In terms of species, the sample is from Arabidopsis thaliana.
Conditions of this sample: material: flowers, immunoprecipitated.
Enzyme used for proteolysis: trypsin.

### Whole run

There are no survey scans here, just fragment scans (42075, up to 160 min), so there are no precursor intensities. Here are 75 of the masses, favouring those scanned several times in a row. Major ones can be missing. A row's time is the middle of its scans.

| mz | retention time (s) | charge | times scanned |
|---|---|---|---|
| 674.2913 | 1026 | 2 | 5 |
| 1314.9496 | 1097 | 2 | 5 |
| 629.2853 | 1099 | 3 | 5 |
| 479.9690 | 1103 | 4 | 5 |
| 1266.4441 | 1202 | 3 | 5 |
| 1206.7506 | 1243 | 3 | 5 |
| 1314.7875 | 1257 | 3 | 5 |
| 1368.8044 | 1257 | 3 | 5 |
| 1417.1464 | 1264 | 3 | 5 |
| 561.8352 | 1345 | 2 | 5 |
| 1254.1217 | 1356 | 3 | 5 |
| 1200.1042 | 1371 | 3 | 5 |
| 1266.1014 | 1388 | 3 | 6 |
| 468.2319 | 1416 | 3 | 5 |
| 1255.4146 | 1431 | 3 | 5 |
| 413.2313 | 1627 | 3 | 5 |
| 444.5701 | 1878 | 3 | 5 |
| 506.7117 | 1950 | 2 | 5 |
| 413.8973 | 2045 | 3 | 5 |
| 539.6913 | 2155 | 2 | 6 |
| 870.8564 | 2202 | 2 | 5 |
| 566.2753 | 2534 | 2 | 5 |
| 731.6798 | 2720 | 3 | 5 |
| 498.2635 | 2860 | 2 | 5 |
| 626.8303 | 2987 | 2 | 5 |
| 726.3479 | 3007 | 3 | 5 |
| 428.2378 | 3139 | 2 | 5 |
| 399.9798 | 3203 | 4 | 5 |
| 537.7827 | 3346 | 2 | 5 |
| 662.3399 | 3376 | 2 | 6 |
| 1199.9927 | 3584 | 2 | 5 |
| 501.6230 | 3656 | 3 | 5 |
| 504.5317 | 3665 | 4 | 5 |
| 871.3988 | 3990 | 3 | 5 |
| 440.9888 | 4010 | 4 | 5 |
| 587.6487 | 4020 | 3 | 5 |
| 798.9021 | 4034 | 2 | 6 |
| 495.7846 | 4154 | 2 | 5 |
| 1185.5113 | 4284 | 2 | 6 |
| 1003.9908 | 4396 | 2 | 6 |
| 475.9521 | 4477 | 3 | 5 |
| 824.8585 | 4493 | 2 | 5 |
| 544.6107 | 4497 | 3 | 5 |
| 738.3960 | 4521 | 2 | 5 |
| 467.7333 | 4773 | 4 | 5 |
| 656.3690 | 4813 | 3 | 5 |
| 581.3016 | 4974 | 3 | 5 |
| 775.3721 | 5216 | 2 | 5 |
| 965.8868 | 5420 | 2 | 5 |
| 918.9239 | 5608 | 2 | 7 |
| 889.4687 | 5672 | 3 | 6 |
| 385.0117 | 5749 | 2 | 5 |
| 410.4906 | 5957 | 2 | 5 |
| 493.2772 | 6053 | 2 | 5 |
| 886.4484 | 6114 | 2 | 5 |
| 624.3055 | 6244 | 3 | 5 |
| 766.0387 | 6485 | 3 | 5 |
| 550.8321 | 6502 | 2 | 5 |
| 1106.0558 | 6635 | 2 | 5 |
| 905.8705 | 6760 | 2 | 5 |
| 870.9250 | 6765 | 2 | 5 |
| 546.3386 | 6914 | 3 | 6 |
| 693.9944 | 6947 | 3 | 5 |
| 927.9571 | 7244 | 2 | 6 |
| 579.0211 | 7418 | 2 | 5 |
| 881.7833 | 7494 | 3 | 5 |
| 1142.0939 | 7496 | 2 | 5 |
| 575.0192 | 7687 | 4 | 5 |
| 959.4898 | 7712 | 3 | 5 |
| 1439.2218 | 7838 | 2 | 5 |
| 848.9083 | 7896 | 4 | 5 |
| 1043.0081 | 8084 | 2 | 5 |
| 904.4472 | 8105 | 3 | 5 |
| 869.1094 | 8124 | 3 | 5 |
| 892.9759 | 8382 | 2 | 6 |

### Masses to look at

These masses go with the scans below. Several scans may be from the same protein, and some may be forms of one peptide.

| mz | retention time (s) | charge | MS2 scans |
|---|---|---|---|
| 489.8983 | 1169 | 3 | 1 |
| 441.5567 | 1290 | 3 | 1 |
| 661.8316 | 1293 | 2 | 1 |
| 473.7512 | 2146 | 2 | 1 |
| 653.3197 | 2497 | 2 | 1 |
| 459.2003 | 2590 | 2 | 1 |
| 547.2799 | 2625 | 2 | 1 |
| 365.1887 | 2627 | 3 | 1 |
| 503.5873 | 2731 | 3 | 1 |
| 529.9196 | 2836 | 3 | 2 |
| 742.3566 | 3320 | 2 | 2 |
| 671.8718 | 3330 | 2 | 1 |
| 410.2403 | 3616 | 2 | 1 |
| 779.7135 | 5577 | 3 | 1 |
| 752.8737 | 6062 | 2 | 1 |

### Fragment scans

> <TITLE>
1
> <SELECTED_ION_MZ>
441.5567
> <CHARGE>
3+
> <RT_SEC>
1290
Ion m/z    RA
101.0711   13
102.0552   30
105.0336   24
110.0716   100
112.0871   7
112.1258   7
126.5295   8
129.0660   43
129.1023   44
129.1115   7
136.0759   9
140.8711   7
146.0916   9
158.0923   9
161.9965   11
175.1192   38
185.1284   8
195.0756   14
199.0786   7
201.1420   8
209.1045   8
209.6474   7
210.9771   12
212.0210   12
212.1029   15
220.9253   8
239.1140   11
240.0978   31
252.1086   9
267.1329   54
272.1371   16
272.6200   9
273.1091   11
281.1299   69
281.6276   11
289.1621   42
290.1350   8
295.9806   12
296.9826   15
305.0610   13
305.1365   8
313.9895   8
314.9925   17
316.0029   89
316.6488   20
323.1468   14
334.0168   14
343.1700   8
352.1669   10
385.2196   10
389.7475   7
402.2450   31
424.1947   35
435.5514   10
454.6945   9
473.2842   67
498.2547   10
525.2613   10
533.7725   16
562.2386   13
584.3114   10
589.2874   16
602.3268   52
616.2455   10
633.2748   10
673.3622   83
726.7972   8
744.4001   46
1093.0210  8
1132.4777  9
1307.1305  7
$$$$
Suggested sequence: QQANHAAEAINR
Posterior probability: 0.99
Next best: none found
Labelled peaks: 175.12 y1, 289.16 y2, 402.25 y3, 473.28 y4, 602.33 y5, 673.36 y6, 744.40 y7, 498.25 y9^2+, 533.77 y10^2+, 290.14 b5^2+, 158.09 y1-17, 272.14 y2-17, 385.22 y3-17, 584.31 y5-18, 525.26 y10-17^2+, 589.29 y11-17^2+, 239.11 b2-18, 240.10 b2-17, 424.19 b4-18, 562.24 b5-17, 281.13 b5-18^2+, 633.27 b6-17, 316.65 b6-18^2+, 352.17 b7-18^2+, 101.07 a1, 435.55 prec-18^3+, 185.13 int. AI, 209.10 int. HA, 252.11 int. NH, 323.15 int. ANH, 102.06 imm E, 110.07 imm H, 112.09 imm R-17

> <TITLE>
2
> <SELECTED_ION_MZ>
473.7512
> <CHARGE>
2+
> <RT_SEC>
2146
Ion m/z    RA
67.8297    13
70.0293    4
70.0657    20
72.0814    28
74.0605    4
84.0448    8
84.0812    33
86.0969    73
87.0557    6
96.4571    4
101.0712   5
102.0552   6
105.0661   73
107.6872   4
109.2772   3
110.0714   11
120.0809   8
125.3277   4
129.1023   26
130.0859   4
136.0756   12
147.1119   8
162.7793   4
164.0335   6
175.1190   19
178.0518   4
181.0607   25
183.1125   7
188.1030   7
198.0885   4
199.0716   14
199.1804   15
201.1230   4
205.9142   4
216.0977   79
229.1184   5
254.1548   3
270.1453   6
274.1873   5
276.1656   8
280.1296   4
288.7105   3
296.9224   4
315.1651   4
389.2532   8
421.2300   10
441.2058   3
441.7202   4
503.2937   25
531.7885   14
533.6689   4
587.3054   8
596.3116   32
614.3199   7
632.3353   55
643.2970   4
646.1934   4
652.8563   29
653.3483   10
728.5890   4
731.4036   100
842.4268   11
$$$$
Suggested sequence: SQVENLTR
Posterior probability: 0.99
Next best: none found
Labelled peaks: 175.12 y1, 276.17 y2, 389.25 y3, 503.29 y4, 632.34 y5, 731.40 y6, 216.10 b2, 315.17 b3, 614.32 y5-18, 421.23 y7-18^2+, 198.09 b2-18, 199.07 b2-17, 188.10 a2, 201.12 int. VE-28, 229.12 int. VE, 72.08 imm V, 74.06 imm T, 84.04 imm E-18, 86.10 imm L/I, 87.06 imm N, 101.07 imm Q, 102.06 imm E

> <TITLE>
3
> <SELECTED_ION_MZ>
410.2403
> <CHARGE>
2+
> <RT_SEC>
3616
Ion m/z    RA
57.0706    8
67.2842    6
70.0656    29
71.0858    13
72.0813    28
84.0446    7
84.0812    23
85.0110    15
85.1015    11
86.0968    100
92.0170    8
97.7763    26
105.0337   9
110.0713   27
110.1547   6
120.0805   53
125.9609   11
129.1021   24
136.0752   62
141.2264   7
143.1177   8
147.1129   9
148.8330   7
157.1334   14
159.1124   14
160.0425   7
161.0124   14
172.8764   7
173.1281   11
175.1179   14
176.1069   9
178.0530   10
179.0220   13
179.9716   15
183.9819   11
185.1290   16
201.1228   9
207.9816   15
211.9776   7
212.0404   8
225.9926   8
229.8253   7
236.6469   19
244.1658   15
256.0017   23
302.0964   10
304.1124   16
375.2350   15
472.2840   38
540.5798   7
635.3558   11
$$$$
Suggested sequence: LAYPISR
Posterior probability: 0.45
Next best: none found
Labelled peaks: 175.12 y1, 375.24 y3, 472.28 y4, 236.65 y4^2+, 635.36 y5, 185.13 b2, 157.13 a2, 70.07 imm P, 86.10 imm L/I, 136.08 imm Y

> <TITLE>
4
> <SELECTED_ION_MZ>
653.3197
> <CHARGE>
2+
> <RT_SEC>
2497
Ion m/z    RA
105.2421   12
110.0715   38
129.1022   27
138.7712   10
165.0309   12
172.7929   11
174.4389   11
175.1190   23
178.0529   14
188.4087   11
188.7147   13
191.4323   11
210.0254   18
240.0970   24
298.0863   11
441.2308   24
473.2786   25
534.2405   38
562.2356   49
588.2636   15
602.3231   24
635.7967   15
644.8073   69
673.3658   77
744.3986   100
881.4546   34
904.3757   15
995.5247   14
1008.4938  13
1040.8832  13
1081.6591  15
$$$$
Relative to scan 1, this peptide measures about 17.02 Da lighter. Shared peaks include scan 1's y1, y4, y5, y6 and y7.
Suggested sequence: [Gln->pyro-Glu]-QQANHAAEAINR
Posterior probability: 0.99
Next best: none found
Labelled peaks: 175.12 y1, 473.28 y4, 602.32 y5, 673.37 y6, 744.40 y7, 881.45 y8, 441.23 y8^2+, 240.10 b2, 562.24 b5, 904.38 b9, 534.24 a5, 644.81 prec-17^2+, 110.07 imm H

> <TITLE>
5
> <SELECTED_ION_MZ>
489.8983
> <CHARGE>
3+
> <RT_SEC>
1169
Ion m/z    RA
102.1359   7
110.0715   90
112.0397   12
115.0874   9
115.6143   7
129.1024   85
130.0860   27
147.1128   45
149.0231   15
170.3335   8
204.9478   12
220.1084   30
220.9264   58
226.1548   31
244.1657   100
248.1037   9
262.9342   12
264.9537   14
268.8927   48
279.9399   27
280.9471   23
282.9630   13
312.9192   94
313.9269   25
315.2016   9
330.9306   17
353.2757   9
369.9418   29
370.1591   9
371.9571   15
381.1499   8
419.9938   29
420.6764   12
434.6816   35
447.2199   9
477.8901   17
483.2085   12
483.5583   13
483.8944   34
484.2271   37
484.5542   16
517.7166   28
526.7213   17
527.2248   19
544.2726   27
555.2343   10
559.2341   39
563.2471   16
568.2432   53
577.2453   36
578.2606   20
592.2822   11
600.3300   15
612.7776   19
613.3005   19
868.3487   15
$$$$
Suggested sequence: [Acetyl]-SNHSRDEPSTAPK
Posterior probability: 0.99
Next best: none found
Labelled peaks: 147.11 y1, 244.17 y2, 315.20 y3, 600.33 y6, 544.27 y10^2+, 381.15 b3, 370.16 b6^2+, 868.35 b7, 434.68 b7^2+, 483.21 b8^2+, 526.72 b9^2+, 577.25 b10^2+, 129.10 y1-18, 130.09 y1-17, 226.15 y2-18, 517.72 b9-18^2+, 568.24 b10-18^2+, 483.89 prec-18^3+, 484.23 prec-17^3+, 110.07 imm H, 527.22 b9^2+ iso1

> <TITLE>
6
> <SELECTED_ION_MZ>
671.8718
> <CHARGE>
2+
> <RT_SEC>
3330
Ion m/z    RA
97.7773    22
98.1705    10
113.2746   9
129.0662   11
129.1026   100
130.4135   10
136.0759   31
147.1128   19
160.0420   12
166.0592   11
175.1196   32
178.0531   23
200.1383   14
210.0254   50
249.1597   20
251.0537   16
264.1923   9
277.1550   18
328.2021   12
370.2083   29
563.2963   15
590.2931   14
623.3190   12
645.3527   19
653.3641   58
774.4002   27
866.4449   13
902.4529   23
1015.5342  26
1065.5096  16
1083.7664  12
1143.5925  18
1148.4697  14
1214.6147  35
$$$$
Suggested sequence: KAQLQEVELER
Posterior probability: 0.99
Next best: none found
Labelled peaks: 175.12 y1, 645.35 y5, 774.40 y6, 902.45 y7, 1015.53 y8, 1143.59 y9, 1214.61 y10, 200.14 b2, 563.30 y9-18^2+, 370.21 int. QLQ

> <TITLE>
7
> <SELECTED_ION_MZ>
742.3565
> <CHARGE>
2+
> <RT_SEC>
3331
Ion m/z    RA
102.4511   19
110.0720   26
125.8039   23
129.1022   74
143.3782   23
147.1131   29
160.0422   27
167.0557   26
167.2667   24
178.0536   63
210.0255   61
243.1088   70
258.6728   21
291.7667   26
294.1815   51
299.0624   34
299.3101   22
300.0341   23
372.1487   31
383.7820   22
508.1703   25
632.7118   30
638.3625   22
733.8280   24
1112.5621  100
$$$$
Suggested sequence: NQEPEKAYTEFK
Posterior probability: 0.90
Next best: none found
Labelled peaks: 147.11 y1, 294.18 y2, 1112.56 y9, 243.11 b2, 372.15 b3, 129.10 y1-18

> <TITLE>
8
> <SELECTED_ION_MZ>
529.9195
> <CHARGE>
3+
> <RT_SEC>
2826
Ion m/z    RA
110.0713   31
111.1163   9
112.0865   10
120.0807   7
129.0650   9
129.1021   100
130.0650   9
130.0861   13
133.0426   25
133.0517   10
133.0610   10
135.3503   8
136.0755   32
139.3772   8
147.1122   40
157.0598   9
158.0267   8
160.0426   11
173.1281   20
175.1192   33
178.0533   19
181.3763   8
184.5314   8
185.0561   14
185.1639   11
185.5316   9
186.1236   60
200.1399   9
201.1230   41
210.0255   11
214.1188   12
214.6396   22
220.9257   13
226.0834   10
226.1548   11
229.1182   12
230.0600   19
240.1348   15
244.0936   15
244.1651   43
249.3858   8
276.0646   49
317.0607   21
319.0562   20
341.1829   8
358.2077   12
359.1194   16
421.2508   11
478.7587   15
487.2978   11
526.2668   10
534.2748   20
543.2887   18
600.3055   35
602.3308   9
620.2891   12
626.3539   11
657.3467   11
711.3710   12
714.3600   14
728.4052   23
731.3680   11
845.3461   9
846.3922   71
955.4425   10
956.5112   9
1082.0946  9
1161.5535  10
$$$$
Suggested sequence: C[Carbamidomethyl]DIDQDLNQKNPK
Posterior probability: 0.99
Next best: none found
Labelled peaks: 147.11 y1, 244.17 y2, 358.21 y3, 728.41 y6, 421.25 y7^2+, 956.51 y8, 478.76 y8^2+, 600.31 y10^2+, 714.36 y12^2+, 276.06 b2, 129.10 y1-18, 130.09 y1-17, 226.15 y2-18, 341.18 y3-17, 711.37 y6-17, 534.27 y9-17^2+, 133.04 a1, 359.12 int. DQD

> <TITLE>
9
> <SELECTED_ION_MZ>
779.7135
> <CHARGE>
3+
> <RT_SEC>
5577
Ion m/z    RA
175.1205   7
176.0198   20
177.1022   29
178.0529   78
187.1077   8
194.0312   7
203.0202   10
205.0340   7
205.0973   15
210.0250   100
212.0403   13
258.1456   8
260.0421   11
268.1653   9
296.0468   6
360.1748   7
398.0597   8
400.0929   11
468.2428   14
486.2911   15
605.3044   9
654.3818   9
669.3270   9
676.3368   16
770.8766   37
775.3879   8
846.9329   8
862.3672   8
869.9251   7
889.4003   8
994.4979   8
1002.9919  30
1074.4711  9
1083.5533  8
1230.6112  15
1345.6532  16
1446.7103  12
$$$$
Suggested sequence: GFQPGLYQTN[Deamidated]GGGANVVAHGYTK
Posterior probability: 0.85
Next best: none found
Labelled peaks: 468.24 y4, 605.30 y5, 676.34 y6, 1230.61 y13, 1345.65 y14, 1446.71 y15, 1002.99 y20^2+, 205.10 b2, 994.50 y20-17^2+, 177.10 a2, 268.17 int. PGL

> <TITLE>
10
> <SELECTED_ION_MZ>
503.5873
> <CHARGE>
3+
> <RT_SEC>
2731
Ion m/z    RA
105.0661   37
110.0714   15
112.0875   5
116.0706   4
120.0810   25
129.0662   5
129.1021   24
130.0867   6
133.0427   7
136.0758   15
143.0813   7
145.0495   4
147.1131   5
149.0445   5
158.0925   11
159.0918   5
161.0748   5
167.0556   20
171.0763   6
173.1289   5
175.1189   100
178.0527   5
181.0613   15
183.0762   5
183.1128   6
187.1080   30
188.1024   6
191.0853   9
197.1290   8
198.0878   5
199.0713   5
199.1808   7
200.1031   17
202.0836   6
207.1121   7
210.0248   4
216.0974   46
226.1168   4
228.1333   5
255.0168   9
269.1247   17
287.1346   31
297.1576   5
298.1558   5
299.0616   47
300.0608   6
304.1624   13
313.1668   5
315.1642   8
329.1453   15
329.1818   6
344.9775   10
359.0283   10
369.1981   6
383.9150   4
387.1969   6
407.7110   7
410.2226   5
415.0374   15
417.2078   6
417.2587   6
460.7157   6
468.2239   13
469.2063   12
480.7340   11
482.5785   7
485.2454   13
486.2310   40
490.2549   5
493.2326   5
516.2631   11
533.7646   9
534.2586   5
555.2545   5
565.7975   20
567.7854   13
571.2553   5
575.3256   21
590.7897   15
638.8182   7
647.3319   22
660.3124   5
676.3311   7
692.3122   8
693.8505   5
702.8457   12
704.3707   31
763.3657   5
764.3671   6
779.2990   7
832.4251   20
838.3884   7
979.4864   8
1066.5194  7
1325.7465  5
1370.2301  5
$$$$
Suggested sequence: SQLNSFQEASGGKR
Posterior probability: 0.99
Next best: none found
Labelled peaks: 175.12 y1, 417.26 y4, 575.33 y6, 704.37 y7, 832.43 y8, 979.49 y9, 490.25 y9^2+, 1066.52 y10, 533.76 y10^2+, 590.79 y11^2+, 647.33 y12^2+, 216.10 b2, 329.18 b3, 158.09 y1-17, 407.71 y8-18^2+, 638.82 y12-17^2+, 702.85 y13-17^2+, 198.09 b2-18, 199.07 b2-17, 188.10 a2, 202.08 int. SGG, 297.16 int. LNS-18, 315.16 int. LNS, 329.15 int. QEA, 112.09 imm R-17, 120.08 imm F

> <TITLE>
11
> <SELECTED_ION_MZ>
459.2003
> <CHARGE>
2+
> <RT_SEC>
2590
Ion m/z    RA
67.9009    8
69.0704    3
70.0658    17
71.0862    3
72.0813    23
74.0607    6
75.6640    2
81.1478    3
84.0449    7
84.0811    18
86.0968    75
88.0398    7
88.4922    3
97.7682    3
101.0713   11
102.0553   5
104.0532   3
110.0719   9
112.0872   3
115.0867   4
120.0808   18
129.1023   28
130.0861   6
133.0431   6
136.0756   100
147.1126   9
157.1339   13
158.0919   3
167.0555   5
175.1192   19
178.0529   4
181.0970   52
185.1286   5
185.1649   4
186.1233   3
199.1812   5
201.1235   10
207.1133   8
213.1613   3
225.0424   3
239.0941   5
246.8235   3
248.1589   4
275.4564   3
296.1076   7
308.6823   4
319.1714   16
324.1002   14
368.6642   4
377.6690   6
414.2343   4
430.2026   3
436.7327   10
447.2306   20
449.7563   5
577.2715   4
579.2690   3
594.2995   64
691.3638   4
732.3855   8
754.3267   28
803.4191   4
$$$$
Suggested sequence: not identified

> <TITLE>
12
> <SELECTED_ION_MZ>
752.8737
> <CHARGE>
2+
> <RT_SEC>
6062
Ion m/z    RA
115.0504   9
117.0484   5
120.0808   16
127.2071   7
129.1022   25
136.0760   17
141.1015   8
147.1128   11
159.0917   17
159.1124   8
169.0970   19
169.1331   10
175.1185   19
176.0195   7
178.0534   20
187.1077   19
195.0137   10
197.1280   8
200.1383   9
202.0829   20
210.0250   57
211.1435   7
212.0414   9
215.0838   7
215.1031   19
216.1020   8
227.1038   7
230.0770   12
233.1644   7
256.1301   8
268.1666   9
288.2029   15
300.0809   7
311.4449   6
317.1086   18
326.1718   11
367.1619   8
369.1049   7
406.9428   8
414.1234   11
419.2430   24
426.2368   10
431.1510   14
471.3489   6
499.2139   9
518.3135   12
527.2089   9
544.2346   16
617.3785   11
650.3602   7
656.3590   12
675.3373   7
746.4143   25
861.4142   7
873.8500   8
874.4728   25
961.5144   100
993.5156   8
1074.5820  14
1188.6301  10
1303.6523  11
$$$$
Suggested sequence: SNDNLSQEVVMLR
Posterior probability: 0.99
Next best: none found
Labelled peaks: 175.12 y1, 288.20 y2, 419.24 y3, 518.31 y4, 617.38 y5, 746.41 y6, 874.47 y7, 961.51 y8, 1074.58 y9, 1188.63 y10, 1303.65 y11, 202.08 b2, 317.11 b3, 431.15 b4, 544.23 b5, 300.08 b3-17, 414.12 b4-17, 527.21 b5-17, 230.08 int. ND

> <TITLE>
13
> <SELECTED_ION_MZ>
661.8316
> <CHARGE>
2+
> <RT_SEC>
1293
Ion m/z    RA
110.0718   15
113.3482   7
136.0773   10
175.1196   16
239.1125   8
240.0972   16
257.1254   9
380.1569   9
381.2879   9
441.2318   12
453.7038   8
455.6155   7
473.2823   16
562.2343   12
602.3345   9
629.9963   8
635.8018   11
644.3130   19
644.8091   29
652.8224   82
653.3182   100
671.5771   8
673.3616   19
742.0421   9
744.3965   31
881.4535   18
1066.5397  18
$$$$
The same neutral mass as scan 1, in a different charge state and at about the same time. The peaks in common include scan 1's y1, y4, y5, y6 and y7.
Suggested sequence: QQANHAAEAINR
Posterior probability: 0.99
Next best: none found
Labelled peaks: 175.12 y1, 473.28 y4, 602.33 y5, 673.36 y6, 744.40 y7, 881.45 y8, 441.23 y8^2+, 1066.54 y10, 257.13 b2, 239.11 b2-18, 240.10 b2-17, 562.23 b5-17, 652.82 prec-18^2+, 653.32 prec-17^2+, 110.07 imm H

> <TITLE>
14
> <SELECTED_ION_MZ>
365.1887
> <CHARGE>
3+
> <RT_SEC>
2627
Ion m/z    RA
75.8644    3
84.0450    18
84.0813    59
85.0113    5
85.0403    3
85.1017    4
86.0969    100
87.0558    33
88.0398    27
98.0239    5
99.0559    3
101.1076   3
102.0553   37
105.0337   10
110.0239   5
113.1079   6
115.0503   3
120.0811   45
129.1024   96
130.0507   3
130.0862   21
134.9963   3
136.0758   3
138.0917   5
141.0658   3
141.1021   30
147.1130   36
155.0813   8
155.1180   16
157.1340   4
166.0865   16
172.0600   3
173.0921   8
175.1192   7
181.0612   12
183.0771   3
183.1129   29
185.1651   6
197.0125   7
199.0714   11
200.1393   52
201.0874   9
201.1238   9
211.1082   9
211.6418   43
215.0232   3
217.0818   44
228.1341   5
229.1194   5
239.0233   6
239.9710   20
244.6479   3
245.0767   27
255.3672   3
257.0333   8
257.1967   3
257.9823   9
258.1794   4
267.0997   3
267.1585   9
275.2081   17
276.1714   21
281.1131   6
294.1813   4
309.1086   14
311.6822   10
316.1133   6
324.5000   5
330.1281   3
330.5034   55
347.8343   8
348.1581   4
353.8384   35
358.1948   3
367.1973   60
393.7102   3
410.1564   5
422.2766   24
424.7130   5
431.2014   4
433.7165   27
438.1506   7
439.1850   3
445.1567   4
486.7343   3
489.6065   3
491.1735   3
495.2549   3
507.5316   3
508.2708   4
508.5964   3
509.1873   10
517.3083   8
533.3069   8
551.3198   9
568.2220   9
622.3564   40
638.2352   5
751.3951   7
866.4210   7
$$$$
Suggested sequence: NLDEAEFKK
Posterior probability: 0.99
Next best: none found
Labelled peaks: 147.11 y1, 275.21 y2, 422.28 y3, 211.64 y3^2+, 551.32 y4, 622.36 y5, 311.68 y5^2+, 751.40 y6, 866.42 y7, 433.72 y7^2+, 228.13 b2, 129.10 y1-18, 130.09 y1-17, 257.20 y2-18, 258.18 y2-17, 533.31 y4-18, 267.16 y4-18^2+, 367.20 y6-18^2+, 424.71 y7-18^2+, 211.11 b2-17, 87.06 a1, 200.14 a2, 316.11 int. DEA, 330.13 int. EAE, 348.16 int. AEF, 445.16 int. DEAE, 84.05 imm E-18, 84.08 imm K-17, 86.10 imm L/I, 88.04 imm D, 101.11 imm K, 102.06 imm E, 120.08 imm F

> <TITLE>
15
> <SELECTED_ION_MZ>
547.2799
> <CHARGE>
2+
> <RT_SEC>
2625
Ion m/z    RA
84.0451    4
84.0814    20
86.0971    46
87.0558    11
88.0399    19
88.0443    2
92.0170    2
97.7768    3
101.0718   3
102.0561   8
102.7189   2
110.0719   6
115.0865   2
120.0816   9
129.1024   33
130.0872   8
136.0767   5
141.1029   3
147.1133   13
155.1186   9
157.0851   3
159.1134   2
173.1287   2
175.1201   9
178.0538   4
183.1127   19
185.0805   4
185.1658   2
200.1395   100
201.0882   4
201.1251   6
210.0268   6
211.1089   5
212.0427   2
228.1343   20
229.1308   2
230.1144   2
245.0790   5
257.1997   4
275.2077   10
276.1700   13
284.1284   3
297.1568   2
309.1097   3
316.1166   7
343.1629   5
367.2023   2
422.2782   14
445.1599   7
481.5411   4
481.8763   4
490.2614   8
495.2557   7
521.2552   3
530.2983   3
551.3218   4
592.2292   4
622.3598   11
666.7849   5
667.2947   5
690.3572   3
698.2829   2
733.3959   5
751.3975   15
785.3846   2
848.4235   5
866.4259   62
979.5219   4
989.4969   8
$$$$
Same neutral mass as scan 14, at another charge and at about the same time. Recurring here: scan 14's b2, y1, y2, y3, y4, y5, y6 and y7.
Suggested sequence: NLDEAEFKK
Posterior probability: 0.99
Next best: none found
Labelled peaks: 147.11 y1, 275.21 y2, 422.28 y3, 551.32 y4, 622.36 y5, 751.40 y6, 866.43 y7, 979.52 y8, 490.26 y8^2+, 228.13 b2, 343.16 b3, 129.10 y1-18, 130.09 y1-17, 257.20 y2-18, 733.40 y6-18, 367.20 y6-18^2+, 848.42 y7-18, 211.11 b2-17, 87.06 a1, 200.14 a2, 201.09 int. EA, 245.08 int. DE, 276.17 int. FK, 316.12 int. DEA, 445.16 int. DEAE, 84.05 imm E-18, 84.08 imm K-17, 86.10 imm L/I, 88.04 imm D, 102.06 imm E, 120.08 imm F

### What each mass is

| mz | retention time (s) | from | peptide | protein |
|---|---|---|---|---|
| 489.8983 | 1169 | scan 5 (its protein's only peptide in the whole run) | [Acetyl]-SNHSRDEPSTAPK | hypothetical protein (A0A178WMK6) (rests on one peptide) |
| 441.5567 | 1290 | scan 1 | QQANHAAEAINR | Regulator of chromosome condensation (RCC1) family with FYVE zinc finger domain-containing protein (F4K148) |
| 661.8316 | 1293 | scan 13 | QQANHAAEAINR | Regulator of chromosome condensation (RCC1) family with FYVE zinc finger domain-containing protein (F4K148) |
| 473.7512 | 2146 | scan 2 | SQVENLTR | Regulator of chromosome condensation (RCC1) family with FYVE zinc finger domain-containing protein (F4K148) |
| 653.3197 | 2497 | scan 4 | [Gln->pyro-Glu]-QQANHAAEAINR | Regulator of chromosome condensation (RCC1) family with FYVE zinc finger domain-containing protein (F4K148) |
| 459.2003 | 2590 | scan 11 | unknown | - |
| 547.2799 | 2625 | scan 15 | NLDEAEFKK | GAMMACA3 |
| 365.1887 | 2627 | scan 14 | NLDEAEFKK | GAMMACA3 |
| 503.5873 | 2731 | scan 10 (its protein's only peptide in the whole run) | SQLNSFQEASGGKR | At3g13930 (rests on one peptide) |
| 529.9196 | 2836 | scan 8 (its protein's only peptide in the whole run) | C[Carbamidomethyl]DIDQDLNQKNPK | OEP21B (rests on one peptide) |
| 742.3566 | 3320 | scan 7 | NQEPEKAYTEFK | FLU |
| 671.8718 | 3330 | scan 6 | KAQLQEVELER | Regulator of chromosome condensation (RCC1) family with FYVE zinc finger domain-containing protein (F4K148) |
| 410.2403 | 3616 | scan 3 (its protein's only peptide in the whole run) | LAYPISR (only a guess) | HTH, if the peptide is right (rests on one peptide) |
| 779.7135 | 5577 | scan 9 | GFQPGLYQTN[Deamidated]GGGANVVAHGYTK | PIP1-5 |
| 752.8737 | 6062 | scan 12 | SNDNLSQEVVMLR | Regulator of chromosome condensation (RCC1) family with FYVE zinc finger domain-containing protein (F4K148) |

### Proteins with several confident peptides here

- Scans 1, 2, 4, 6, 12 and 13: 4 peptides of Regulator of chromosome condensation (RCC1) family with FYVE zinc finger domain-containing protein (At5g19420, F4K148). These scans cover residues 904-935 and 1040-1051 of its 1139 residues.